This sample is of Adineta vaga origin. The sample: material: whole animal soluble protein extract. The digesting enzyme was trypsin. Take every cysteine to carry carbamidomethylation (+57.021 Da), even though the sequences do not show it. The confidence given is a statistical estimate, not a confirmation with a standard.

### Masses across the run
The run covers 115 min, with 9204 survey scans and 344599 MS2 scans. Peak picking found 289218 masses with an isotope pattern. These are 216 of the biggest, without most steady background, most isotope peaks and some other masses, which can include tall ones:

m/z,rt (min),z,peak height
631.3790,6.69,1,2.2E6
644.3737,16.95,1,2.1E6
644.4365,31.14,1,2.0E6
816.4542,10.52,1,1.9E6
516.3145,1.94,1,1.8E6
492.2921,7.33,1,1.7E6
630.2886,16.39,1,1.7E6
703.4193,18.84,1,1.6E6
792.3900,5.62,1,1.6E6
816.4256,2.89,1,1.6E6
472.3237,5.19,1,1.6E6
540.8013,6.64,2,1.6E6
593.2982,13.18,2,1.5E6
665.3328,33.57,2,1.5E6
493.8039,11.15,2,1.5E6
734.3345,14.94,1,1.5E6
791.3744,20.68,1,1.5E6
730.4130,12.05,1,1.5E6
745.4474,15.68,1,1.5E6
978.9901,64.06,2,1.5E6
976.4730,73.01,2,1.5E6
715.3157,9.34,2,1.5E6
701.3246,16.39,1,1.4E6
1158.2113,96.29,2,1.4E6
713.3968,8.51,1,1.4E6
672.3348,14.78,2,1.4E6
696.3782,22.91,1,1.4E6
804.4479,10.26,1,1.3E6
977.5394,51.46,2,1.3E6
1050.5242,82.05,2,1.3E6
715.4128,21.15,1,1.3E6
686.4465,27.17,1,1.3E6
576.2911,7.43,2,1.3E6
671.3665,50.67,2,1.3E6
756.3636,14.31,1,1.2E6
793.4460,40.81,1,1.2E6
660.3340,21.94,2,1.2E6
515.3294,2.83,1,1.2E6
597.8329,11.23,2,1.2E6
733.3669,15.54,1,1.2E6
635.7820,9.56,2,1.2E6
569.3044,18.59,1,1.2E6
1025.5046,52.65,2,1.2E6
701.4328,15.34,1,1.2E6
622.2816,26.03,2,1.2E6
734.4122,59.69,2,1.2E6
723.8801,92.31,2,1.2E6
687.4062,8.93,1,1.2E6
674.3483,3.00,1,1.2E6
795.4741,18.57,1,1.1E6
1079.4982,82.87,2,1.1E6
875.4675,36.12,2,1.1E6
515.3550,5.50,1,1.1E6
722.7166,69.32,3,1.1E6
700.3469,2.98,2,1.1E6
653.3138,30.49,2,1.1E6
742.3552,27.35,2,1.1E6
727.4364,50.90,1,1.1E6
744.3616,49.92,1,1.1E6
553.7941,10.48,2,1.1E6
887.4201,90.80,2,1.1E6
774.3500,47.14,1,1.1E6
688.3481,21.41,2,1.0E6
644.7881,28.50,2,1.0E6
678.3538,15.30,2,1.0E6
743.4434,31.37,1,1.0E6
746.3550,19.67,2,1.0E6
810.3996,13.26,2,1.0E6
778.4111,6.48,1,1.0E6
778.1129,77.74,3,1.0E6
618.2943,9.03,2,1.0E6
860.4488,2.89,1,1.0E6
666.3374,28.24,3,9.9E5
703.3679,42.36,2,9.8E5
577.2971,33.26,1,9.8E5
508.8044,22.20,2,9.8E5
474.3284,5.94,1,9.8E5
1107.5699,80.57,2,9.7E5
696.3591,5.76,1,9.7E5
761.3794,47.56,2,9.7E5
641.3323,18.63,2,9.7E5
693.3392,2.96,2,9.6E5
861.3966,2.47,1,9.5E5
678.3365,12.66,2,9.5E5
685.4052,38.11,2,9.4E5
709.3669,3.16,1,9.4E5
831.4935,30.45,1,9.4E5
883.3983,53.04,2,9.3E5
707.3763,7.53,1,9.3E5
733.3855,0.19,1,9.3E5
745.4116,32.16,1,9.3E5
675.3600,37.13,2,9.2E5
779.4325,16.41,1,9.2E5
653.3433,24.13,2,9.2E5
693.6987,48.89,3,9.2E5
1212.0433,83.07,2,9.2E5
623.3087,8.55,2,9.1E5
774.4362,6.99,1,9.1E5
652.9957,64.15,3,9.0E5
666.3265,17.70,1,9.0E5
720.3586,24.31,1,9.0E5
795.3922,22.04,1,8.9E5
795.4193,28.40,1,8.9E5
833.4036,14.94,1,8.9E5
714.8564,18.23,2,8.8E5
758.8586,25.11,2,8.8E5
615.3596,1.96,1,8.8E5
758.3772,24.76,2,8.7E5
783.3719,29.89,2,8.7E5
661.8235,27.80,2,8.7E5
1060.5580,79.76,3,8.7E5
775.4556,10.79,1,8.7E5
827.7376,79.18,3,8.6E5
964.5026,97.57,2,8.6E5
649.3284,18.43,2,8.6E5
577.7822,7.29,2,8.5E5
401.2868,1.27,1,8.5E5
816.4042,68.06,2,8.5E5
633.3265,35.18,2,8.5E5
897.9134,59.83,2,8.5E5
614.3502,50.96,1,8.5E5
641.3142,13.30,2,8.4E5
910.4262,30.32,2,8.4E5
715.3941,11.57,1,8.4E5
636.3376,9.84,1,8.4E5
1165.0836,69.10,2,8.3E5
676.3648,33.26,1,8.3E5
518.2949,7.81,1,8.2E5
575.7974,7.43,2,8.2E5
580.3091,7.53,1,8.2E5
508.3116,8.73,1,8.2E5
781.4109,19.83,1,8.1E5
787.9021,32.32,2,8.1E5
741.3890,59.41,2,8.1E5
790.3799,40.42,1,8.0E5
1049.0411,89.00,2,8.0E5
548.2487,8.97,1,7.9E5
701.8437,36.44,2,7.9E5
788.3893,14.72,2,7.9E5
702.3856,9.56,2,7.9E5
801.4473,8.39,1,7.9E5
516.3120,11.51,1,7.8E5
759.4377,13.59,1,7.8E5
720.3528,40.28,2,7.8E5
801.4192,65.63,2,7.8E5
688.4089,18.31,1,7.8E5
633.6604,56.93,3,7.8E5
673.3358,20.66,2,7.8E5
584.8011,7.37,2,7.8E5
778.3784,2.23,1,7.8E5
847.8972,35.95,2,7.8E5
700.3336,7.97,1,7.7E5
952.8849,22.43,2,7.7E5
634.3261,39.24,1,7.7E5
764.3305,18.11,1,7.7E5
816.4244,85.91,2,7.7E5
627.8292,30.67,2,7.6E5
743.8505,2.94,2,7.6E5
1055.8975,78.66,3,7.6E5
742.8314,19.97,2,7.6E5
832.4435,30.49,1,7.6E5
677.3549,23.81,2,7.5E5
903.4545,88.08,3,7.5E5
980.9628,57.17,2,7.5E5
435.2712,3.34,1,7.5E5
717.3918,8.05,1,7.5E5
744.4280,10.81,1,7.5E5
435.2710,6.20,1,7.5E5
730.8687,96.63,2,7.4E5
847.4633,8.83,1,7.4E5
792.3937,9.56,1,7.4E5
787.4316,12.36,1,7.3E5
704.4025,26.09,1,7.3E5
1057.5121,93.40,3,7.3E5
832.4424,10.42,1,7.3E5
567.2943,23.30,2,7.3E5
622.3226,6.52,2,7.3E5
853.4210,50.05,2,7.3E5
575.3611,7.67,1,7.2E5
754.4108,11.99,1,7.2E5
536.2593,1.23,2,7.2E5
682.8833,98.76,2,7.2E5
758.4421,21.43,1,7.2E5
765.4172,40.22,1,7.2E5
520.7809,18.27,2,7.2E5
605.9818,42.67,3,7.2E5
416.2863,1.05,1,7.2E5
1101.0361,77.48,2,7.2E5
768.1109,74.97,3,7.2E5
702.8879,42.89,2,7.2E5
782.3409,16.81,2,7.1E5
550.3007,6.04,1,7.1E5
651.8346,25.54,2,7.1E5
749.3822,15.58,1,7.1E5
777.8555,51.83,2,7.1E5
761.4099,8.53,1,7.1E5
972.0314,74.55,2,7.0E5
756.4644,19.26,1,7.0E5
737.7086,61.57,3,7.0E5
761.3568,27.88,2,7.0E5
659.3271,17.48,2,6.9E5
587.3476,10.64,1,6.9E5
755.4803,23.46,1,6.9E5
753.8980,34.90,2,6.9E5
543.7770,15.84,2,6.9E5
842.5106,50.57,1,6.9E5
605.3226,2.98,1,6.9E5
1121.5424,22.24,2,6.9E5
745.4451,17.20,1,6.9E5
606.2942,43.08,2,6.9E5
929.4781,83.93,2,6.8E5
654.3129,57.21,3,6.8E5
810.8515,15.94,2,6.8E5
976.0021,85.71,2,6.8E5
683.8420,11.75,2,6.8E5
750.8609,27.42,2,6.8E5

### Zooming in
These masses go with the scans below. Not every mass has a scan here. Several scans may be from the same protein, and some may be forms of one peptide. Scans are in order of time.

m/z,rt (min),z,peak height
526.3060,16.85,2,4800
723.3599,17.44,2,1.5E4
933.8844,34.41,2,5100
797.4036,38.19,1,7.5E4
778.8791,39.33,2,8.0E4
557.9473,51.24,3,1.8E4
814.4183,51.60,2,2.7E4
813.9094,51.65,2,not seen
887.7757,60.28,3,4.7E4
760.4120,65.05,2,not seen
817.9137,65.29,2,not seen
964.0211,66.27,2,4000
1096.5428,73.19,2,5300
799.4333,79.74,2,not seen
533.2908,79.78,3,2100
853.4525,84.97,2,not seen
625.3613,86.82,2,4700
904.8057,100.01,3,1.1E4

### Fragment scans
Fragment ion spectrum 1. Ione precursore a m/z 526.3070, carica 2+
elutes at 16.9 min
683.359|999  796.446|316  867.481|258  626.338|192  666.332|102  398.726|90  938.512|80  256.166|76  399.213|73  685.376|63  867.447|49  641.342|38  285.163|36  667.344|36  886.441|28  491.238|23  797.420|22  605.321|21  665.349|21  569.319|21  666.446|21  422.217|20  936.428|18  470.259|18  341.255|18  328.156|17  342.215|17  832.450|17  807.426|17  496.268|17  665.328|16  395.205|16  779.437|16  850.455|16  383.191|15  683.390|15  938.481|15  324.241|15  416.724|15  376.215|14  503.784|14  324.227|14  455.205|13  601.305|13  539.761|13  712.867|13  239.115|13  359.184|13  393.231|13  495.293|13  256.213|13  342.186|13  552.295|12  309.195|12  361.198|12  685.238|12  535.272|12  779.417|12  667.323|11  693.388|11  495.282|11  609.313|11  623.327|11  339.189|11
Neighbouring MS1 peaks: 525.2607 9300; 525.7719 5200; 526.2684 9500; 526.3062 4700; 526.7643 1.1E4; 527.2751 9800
Likeliest peptide: LAAIGGGLHSR
Confidence in the match: 99%
Matched peaks:
256.166,b3
285.163,y5^2
342.186,y7^2
395.205,int. GLHS
398.726,y8^2
399.213,y3
552.295,y5-17
569.319,y5
609.313,y6-17
626.338,y6
665.349,y7-18
666.332,y7-17
683.359,y7
779.417,y8-17
796.446,y8
850.455,y9-17
867.481,y9
938.512,y10

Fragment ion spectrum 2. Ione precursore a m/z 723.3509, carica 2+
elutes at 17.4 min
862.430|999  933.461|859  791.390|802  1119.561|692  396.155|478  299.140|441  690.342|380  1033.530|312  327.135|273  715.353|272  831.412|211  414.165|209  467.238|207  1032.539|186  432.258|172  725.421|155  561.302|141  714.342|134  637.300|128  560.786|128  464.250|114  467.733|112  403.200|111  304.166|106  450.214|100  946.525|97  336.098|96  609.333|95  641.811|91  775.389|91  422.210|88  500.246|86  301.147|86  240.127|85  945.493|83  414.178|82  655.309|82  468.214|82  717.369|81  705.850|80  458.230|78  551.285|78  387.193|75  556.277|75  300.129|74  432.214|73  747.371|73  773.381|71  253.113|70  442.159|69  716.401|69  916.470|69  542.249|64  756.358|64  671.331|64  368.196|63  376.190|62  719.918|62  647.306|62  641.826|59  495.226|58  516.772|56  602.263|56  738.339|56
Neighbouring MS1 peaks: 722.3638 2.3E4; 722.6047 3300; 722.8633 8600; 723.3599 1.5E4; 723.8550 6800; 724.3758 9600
Likeliest peptide: YYSVAATEEEKR
Confidence in the match: 99%
Matched peaks:
299.140,a2
327.135,b2
387.193,y6-18^2
396.155,b3-18
414.165,b3
432.258,y3
458.230,y8-18^2
467.238,y8^2
495.226,b4-18
516.772,y9^2
551.285,y10-18^2
561.302,y4
637.300,b6-18
641.811,y11^2
655.309,b6
690.342,y5
714.342,precursor-18^2
738.339,b7-18
756.358,b7
773.381,y6-18
791.390,y6
862.430,y7
933.461,y8
1032.539,y9
1119.561,y10

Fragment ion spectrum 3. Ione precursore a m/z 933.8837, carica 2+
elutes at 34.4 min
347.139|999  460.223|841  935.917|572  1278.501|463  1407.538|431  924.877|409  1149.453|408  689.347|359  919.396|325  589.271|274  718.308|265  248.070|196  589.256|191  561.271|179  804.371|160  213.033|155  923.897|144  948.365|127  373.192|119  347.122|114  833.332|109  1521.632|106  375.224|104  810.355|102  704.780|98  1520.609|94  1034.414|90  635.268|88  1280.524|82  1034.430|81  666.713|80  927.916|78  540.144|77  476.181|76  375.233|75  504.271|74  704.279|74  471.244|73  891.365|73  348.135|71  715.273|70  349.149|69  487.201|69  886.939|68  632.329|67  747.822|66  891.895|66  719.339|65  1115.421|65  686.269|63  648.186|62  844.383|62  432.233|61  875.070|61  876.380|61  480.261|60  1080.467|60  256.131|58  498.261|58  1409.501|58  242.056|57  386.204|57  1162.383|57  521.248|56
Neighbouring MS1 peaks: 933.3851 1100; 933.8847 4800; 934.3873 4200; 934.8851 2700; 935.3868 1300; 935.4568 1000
Likeliest peptide: SCVIEEDDDDGGAEEVK
Confidence in the match: 99%
Matched peaks:
248.070,b2
347.139,b3
373.192,int. CVI
375.224,y3
460.223,b4
471.244,int. VIEE
487.201,int. IEED
504.271,y4
561.271,a5
589.271,b5
632.329,y6
689.347,y7
704.279,y13^2
704.780,y13^2+i
718.308,b6
804.371,y8
810.355,y15^2
833.332,b7
919.396,y9
924.877,precursor-18^2
948.365,b8
1034.430,y10
1149.453,y11
1278.501,y12
1407.538,y13
1520.609,y14

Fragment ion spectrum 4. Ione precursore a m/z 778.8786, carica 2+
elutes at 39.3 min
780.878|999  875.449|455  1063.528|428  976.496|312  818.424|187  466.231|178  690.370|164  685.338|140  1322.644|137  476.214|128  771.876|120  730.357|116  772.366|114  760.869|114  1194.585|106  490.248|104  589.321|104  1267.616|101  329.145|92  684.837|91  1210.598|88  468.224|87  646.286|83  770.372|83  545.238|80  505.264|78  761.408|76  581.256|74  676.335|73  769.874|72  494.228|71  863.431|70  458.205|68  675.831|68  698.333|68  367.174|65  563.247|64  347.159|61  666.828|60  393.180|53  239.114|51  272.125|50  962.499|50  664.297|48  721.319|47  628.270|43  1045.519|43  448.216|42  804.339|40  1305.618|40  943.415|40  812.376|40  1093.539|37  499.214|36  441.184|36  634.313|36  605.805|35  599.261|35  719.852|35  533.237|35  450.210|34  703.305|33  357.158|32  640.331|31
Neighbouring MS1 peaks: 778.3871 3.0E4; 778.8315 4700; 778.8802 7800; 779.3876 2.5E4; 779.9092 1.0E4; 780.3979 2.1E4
Likeliest peptide: TSTGFSTGGATVDDIK
Confidence in the match: 75%
Matched peaks:
272.125,b3-18
329.145,b4-18
347.159,b4
393.180,int. STGF
466.231,a5
476.214,b5-18
490.248,y4
494.228,b5
563.247,b6-18
581.256,b6
589.321,y5
605.805,y12^2
634.313,y13^2
664.297,b7-18
675.831,y14-18^2
676.335,y14-17^2
684.837,y14^2
685.338,y14^2+i
690.370,y6
719.852,y15-17^2
721.319,b8-18
761.408,y7
769.874,precursor-18^2
770.372,precursor-17^2
818.424,y8
875.449,y9
976.496,y10
1045.519,y11-18
1063.528,y11
1210.598,y12
1267.616,y13

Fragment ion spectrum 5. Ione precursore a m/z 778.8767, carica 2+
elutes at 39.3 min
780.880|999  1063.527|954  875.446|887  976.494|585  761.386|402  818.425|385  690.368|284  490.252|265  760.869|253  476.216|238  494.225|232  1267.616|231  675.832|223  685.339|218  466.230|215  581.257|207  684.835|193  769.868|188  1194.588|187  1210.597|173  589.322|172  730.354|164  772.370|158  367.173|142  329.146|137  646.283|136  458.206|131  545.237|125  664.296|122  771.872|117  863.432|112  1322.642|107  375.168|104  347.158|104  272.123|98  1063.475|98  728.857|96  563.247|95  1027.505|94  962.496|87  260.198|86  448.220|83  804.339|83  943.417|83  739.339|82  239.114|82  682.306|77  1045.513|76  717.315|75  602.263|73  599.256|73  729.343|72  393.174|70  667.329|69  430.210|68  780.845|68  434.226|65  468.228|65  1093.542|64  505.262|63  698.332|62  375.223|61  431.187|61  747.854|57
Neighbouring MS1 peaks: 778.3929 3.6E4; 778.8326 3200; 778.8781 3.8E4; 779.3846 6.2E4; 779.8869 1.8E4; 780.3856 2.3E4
Likeliest peptide: TSTGFSTGGATVDDIK
Confidence in the match: 75%
Matched peaks:
260.198,y2
272.123,b3-18
329.146,b4-18
347.158,b4
375.223,y3
466.230,a5
476.216,b5-18
490.252,y4
494.225,b5
563.247,b6-18
581.257,b6
589.322,y5
664.296,b7-18
675.832,y14-18^2
682.306,b7
684.835,y14^2
685.339,y14^2+i
690.368,y6
769.868,precursor-18^2
818.425,y8
875.446,y9
976.494,y10
1045.513,y11-18
1063.527,y11
1210.597,y12
1267.616,y13

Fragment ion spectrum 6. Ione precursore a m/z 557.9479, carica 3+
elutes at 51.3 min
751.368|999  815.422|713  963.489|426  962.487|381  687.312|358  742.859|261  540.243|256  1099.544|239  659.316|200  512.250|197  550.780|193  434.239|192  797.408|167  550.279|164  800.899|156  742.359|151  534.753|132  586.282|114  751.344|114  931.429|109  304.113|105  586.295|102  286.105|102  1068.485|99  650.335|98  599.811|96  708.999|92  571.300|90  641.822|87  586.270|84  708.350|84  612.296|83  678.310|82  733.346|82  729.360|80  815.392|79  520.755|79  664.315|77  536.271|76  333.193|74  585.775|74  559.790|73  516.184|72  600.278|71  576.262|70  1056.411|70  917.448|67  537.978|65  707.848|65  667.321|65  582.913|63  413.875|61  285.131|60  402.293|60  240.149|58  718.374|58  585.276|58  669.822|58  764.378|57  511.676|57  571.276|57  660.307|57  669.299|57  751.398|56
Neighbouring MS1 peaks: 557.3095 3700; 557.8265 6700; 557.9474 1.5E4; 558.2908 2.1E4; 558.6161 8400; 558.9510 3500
Likeliest peptide: none found

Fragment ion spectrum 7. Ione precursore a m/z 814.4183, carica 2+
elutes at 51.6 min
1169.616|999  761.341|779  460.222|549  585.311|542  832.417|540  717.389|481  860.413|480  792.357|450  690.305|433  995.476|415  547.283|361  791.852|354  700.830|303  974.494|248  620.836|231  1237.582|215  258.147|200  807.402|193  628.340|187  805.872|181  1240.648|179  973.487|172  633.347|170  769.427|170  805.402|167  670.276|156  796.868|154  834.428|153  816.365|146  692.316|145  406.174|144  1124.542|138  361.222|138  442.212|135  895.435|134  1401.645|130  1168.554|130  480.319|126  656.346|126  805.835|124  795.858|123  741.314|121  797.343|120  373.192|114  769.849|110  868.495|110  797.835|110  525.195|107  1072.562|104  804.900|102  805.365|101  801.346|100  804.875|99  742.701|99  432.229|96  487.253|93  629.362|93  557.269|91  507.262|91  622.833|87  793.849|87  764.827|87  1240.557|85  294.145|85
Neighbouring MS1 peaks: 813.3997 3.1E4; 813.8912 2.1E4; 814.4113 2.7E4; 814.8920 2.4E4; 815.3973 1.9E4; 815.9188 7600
Likeliest peptide: LIYNQYDGIGEVSR via the M+1 peak
Confidence in the match: 99%
Matched peaks:
361.222,y3
406.174,int. YNQ
487.253,b4-17
547.283,y5
692.316,y12-17^2
700.830,y12^2
717.389,y7
804.900,precursor-18^2
805.402,precursor-17^2
832.417,y8
995.476,y9
1237.582,y11

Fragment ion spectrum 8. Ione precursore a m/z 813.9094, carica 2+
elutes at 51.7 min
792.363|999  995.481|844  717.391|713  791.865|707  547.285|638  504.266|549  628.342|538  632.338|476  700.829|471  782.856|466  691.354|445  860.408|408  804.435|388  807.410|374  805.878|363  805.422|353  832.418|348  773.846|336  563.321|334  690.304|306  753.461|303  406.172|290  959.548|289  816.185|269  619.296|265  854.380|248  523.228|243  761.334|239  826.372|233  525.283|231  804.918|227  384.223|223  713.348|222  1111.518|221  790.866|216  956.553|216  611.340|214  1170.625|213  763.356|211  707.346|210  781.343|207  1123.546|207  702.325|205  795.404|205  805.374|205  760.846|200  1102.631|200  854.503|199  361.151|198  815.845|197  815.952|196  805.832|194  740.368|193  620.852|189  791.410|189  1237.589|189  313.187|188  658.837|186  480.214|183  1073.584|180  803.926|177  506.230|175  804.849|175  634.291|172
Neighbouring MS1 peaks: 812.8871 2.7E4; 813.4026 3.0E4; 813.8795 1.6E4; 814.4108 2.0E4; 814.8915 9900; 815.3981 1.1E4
Likeliest peptide: LIYNQYDGIGEVSR
Confidence in the match: 98%
Matched peaks:
406.172,int. YNQ
547.285,y5
619.296,y11^2
632.338,b5
700.829,y12^2
717.391,y7
795.404,b6
832.418,y8
995.481,y9
1123.546,y10
1237.589,y11

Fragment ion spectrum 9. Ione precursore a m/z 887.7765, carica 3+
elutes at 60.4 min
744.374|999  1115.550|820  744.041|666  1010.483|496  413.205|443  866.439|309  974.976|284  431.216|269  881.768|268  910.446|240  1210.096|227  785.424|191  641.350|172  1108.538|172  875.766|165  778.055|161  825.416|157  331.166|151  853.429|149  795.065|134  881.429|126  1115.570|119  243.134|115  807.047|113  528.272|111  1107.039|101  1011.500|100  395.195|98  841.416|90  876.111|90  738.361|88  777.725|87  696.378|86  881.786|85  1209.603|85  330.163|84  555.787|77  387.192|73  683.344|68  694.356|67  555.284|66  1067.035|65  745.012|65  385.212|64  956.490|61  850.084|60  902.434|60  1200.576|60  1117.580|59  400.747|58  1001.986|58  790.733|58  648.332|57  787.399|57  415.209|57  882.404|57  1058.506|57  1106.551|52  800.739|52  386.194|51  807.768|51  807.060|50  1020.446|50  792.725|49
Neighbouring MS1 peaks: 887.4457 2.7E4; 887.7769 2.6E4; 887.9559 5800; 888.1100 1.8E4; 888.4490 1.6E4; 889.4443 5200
Likeliest peptide: KESALIAENGPW(+15.99)AAVGEHPNAITNR
Confidence in the match: 15%
Other contenders: KESALIAENGP(+15.99)WAAVGEHPNAITNR 10%; KESALIAENGPWAAVGEH(+15.99)PNAITNR 5%
Matched peaks (first sequence):
555.787,b11^2
683.344,b13-18^2
785.424,y7
853.429,y16^2
881.786,precursor-18^3
910.446,y17^2
956.490,b9
974.976,y18^2
1001.986,y19-17^2
1010.483,y19^2
1058.506,y20-17^2
1067.035,y20^2
1108.538,y10

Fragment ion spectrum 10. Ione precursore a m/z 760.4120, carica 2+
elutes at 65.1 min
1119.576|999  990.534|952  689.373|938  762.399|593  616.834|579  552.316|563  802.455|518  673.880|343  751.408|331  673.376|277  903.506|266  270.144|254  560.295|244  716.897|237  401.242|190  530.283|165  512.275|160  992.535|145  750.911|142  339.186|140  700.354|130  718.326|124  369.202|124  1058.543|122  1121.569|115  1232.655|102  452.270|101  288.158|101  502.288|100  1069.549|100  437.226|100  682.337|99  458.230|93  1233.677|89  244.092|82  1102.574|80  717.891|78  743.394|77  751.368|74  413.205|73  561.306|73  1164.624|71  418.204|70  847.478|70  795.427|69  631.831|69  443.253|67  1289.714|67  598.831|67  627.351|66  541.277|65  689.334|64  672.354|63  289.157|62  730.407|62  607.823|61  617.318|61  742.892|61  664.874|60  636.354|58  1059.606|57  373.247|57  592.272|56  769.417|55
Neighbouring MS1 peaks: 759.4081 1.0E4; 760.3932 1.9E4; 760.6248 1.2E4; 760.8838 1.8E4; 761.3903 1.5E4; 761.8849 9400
Likeliest peptide: SSLLESTLHTVYR(+14.02)
Confidence in the match: 80%
Matched peaks:
270.144,b3-18
288.158,b3
373.247,a4
401.242,b4
443.253,y7-18^2
502.288,a5
512.275,b5-18
530.283,b5
552.316,y4
560.295,y9^2
607.823,y10-18^2
616.834,y10^2
617.318,b6
664.874,y11-17^2
672.354,y5-17
673.376,y11^2
673.880,y11^2+i
689.373,y5
700.354,b7-18
716.897,y12^2
751.408,precursor-18^2
802.455,y6
903.506,y7
990.534,y8
1069.549,b10
1102.574,y9-17
1119.576,y9
1232.655,y10

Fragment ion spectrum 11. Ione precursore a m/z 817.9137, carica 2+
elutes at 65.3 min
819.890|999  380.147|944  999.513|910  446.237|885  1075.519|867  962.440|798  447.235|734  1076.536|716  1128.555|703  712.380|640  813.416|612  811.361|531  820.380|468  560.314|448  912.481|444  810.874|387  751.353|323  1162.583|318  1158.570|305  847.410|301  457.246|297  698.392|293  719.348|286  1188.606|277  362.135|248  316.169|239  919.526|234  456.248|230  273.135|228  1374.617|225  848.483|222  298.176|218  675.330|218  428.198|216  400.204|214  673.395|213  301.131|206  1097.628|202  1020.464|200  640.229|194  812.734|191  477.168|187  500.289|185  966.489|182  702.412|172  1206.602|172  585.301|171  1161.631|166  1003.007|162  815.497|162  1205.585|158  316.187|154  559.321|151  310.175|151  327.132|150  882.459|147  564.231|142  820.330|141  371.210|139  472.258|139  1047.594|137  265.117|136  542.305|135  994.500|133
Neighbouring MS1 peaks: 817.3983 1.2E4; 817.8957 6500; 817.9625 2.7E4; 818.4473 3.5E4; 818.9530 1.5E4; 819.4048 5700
Likeliest peptide: TTLMIIDQCLPSSR
Confidence in the match: 99%
Matched peaks:
298.176,b3-18
316.187,b3
446.237,y4
447.235,b4
542.305,b5-18
559.321,y5
560.314,b5
673.395,b6
719.348,y6
847.410,y7
962.440,y8
1075.519,y9
1188.606,y10

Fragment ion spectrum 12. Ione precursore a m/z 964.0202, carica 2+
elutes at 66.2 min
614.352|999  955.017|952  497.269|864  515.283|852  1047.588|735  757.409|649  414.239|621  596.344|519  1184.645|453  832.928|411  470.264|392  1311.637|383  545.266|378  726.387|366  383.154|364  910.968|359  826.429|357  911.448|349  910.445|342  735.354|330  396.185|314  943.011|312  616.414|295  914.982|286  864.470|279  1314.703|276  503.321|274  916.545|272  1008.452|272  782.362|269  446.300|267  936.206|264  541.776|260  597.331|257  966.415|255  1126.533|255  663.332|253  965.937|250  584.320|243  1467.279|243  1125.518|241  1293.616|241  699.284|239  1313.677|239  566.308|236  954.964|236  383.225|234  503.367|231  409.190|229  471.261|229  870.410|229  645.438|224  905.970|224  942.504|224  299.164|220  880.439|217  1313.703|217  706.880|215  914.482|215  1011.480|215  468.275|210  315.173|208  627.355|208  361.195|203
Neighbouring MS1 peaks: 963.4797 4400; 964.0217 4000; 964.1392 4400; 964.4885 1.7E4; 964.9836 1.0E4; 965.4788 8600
Likeliest peptide: VTNVTVEHMNSVLGSVLK
Confidence in the match: 99%
Matched peaks:
414.239,b4
446.300,y4
497.269,b5-18
503.321,y5
515.283,b5
584.320,y11-17^2
596.344,b6-18
597.331,b6-17
614.352,b6
616.414,y6
706.880,y13^2
757.409,y14^2
880.439,b8
905.970,y17-17^2
914.482,y17^2
914.982,y17^2+i
916.545,y9
955.017,precursor-18^2
1011.480,b9
1047.588,y10
1125.518,b10
1184.645,y11
1293.616,b12-18
1311.637,b12
1313.677,y12

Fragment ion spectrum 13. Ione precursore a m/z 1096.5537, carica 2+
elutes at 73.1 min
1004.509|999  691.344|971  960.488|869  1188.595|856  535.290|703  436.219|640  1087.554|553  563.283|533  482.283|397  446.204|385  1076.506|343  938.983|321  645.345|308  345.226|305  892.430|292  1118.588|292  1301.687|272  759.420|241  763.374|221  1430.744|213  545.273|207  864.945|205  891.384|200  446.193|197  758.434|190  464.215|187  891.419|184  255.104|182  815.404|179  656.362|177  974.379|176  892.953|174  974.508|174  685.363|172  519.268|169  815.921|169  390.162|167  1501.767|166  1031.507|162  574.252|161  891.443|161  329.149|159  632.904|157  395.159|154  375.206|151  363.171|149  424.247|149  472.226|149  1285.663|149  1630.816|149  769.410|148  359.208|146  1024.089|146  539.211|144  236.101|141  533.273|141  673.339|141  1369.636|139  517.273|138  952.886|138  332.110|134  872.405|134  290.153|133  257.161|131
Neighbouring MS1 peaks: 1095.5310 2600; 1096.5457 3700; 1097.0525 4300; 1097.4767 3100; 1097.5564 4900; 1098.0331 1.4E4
Likeliest peptide: TGSAFVQAEIIDSDLYHGIR
Confidence in the match: 99%
Matched peaks:
345.226,y3
375.206,int. FVQ
436.219,a5
446.204,b5-18
464.215,b5
482.283,y4
535.290,a6
545.273,b6-18
563.283,b6
645.345,y5
673.339,b7-18
691.344,b7
758.434,y6
815.404,y14^2
864.945,y15^2
891.419,b9
960.488,y8
1004.509,b10
1087.554,precursor-18^2
1188.595,y10
1301.687,y11
1430.744,y12
1501.767,y13

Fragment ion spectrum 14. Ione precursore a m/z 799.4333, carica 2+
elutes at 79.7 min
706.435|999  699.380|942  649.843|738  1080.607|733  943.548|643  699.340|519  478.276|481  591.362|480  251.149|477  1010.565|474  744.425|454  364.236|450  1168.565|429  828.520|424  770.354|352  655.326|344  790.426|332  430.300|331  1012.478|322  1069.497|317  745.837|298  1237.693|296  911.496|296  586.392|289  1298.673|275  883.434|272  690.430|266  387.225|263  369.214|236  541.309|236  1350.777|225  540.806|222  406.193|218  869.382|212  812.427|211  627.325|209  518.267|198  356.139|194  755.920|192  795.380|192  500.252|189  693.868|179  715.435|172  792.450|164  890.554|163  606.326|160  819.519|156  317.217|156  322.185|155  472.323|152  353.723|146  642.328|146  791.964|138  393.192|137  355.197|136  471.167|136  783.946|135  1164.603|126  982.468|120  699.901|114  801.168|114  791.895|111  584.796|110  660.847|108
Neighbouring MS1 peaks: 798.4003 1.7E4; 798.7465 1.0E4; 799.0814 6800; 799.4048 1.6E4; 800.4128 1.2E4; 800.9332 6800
Likeliest peptide: SLVSMHDLEGVLGLK
Confidence in the match: 99%
Matched peaks:
317.217,y3
356.139,int. SMH
369.214,b4-18
387.225,b4
430.300,y4
471.167,int. SMHD
500.252,b5-18
518.267,b5
540.806,y10^2
541.309,y10^2+i
584.796,b11^2
586.392,y6
606.326,y11^2
627.325,a6
649.843,y12^2
655.326,b6
699.380,y13^2
715.435,y7
755.920,y14^2
770.354,b7
790.426,precursor-18^2
828.520,y8
883.434,b8
943.548,y9
1012.478,b9
1069.497,b10
1080.607,y10
1168.565,b11
1298.673,y12

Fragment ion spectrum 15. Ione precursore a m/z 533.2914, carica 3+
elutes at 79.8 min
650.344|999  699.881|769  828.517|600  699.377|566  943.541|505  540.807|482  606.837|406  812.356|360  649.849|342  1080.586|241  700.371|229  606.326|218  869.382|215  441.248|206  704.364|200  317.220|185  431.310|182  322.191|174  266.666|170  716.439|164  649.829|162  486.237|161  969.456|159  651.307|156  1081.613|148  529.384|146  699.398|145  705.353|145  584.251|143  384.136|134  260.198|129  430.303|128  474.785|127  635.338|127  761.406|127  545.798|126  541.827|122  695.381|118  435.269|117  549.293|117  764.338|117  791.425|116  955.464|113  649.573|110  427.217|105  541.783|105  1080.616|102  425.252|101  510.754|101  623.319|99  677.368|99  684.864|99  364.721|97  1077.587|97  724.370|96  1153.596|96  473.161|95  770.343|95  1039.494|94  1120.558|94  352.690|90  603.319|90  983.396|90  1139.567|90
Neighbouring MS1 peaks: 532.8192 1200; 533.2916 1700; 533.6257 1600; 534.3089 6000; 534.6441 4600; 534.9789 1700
The same neutral mass as scan 14, at another charge and at about the same time. Shared peaks include scan 14's y4, y8, y9, y10, y10^2, y11^2, y12^2 and y13^2.
Likeliest peptide: SLVSMHDLEGVLGLK
Confidence in the match: 99%
Matched peaks:
260.198,y2
317.220,y3
384.136,int. MHD
430.303,y4
540.807,y10^2
606.326,y11^2
649.849,y12^2
699.377,y13^2
699.881,y13^2+i
770.343,b7
828.517,y8
943.541,y9
1080.616,y10

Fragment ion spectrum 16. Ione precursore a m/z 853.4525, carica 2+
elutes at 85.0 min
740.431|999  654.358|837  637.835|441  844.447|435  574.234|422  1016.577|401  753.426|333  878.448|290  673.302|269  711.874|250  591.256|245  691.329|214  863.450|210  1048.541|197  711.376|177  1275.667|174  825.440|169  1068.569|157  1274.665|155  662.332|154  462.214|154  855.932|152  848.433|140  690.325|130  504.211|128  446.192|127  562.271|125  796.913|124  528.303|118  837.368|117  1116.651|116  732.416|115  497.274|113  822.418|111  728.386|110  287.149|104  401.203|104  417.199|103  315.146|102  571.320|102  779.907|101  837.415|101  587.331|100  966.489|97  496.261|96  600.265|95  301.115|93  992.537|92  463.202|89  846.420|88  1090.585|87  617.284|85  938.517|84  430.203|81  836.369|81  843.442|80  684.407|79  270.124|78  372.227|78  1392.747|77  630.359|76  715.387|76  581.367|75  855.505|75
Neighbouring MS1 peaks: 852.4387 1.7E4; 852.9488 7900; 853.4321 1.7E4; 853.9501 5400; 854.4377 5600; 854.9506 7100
Likeliest peptide: QWFEVYLPLSAQPK
Confidence in the match: 90%
Matched peaks:
287.149,a2
315.146,b2
372.227,y3
462.214,b3
497.274,int. PLSAQ
562.271,int. WFEV
574.234,b4-17
591.256,b4
662.332,a5
673.302,b5-17
690.325,b5
740.431,y7
836.369,b6-17
844.447,precursor-18^2
1016.577,y9

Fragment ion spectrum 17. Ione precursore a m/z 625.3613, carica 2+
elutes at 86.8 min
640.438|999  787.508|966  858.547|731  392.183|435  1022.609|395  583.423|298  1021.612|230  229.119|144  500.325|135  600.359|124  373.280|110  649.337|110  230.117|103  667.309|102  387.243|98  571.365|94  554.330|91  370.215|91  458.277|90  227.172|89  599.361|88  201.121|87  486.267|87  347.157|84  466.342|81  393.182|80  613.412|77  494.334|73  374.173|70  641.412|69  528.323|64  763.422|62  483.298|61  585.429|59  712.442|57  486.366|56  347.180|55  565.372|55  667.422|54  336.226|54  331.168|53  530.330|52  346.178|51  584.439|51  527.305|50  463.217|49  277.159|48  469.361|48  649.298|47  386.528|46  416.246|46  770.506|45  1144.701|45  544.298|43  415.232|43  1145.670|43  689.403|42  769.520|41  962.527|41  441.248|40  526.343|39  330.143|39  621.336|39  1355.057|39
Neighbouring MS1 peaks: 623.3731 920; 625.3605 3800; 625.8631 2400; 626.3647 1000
Likeliest peptide: DLYAFGPLLIK
Confidence in the match: 99%
Matched peaks:
201.121,a2
229.119,b2
373.280,y3
374.173,b3-18
392.183,b3
415.232,int. FGPL
463.217,b4
486.366,y4
583.423,y5
640.438,y6
649.298,b6-18
667.309,b6
787.508,y7
858.547,y8
1021.612,y9

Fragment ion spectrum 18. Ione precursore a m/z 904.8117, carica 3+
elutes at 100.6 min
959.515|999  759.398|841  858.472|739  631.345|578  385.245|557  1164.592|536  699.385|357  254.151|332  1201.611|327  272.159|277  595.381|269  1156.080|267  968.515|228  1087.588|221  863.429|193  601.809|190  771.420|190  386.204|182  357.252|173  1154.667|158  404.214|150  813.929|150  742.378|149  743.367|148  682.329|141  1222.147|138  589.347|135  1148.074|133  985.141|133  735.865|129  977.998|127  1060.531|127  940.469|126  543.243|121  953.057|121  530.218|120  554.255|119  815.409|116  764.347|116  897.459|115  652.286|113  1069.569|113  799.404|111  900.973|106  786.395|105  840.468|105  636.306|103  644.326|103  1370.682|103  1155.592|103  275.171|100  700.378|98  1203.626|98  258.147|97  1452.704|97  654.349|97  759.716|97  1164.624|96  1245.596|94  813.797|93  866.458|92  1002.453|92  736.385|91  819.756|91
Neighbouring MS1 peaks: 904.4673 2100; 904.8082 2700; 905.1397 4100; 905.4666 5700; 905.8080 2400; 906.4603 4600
Likeliest peptide: ASLLPLFNNIAEDLNQTVQNLEQK
Confidence in the match: 99%
Matched peaks:
254.151,b3-18
258.147,y2-17
272.159,b3
275.171,y2
357.252,a4
385.245,b4
386.204,y3-18
404.214,y3
595.381,b6
631.345,y5
699.385,int. PLFNNI
742.378,y6-17
759.398,y6
815.409,y14^2
840.468,y7-18
858.472,y7
863.429,y15-17^2
959.515,y8
1069.569,y9-18
1087.588,y9
1154.667,b11
1155.592,y20-18^2
1156.080,y20-17^2
1164.592,y20^2
1201.611,y10

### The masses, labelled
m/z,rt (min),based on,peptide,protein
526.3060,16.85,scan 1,LAAIGGGLHSR,Ryanodine receptor (A0A814YY33)
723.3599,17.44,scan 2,YYSVAATEEEKR,Ryanodine receptor (A0A814YY33)
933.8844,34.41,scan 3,SCVIEEDDDDGGAEEVK,Ryanodine receptor (A0A814YY33)
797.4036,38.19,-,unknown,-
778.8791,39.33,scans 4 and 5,TSTGFSTGGATVDDIK (uncertain),-
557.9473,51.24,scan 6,unknown,-
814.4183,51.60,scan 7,LIYNQYDGIGEVSR via the M+1 peak,Ryanodine receptor (A0A814YY33)
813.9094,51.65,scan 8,LIYNQYDGIGEVSR,Ryanodine receptor (A0A814YY33)
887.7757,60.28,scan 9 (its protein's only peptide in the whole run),KESALIAENGPW(+15.99)AAVGEHPNAITNR (only a guess),"Purine nucleoside phosphorylase (A0A815GCQ8), if the peptide is right (rests on one peptide)"
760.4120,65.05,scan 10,SSLLESTLHTVYR(+14.02) (uncertain),"Ryanodine receptor (A0A814YY33), if the peptide is right"
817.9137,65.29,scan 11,TTLMIIDQCLPSSR,Nuclear pore membrane glycoprotein 210 (A0A814GFF7)
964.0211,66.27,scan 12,VTNVTVEHMNSVLGSVLK,Ryanodine receptor (A0A814YY33)
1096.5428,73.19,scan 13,TGSAFVQAEIIDSDLYHGIR,Nuclear pore membrane glycoprotein 210 (A0A814GFF7)
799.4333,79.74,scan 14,SLVSMHDLEGVLGLK,Ryanodine receptor (A0A814YY33)
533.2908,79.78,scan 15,SLVSMHDLEGVLGLK,Ryanodine receptor (A0A814YY33)
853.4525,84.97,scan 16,QWFEVYLPLSAQPK,a variant or close relative of Nuclear pore membrane glycoprotein 210 (A0A814GFF7)
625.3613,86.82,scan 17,DLYAFGPLLIK,Ryanodine receptor (A0A814YY33)
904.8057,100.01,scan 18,ASLLPLFNNIAEDLNQTVQNLEQK,Ryanodine receptor (A0A814YY33)

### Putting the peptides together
- Scans 1, 2, 3, 7, 8, 12, 14, 15, 17 and 18: 8 peptides of Ryanodine receptor (EDS130_LOCUS27153, A0A814YY33, Adineta ricciae). These scans cover residues 2138-2151, 2525-2539, 2712-2723, 2942-2952, 3157-3180, 3371-3388, 3474-3484 and 3856-3872 of its 5221 residues. Scan 10 may belong here too.
- Scans 11, 13 and 16: 3 peptides of Nuclear pore membrane glycoprotein 210 (EDS130_LOCUS14620, A0A814GFF7, Adineta ricciae) or of its close relatives.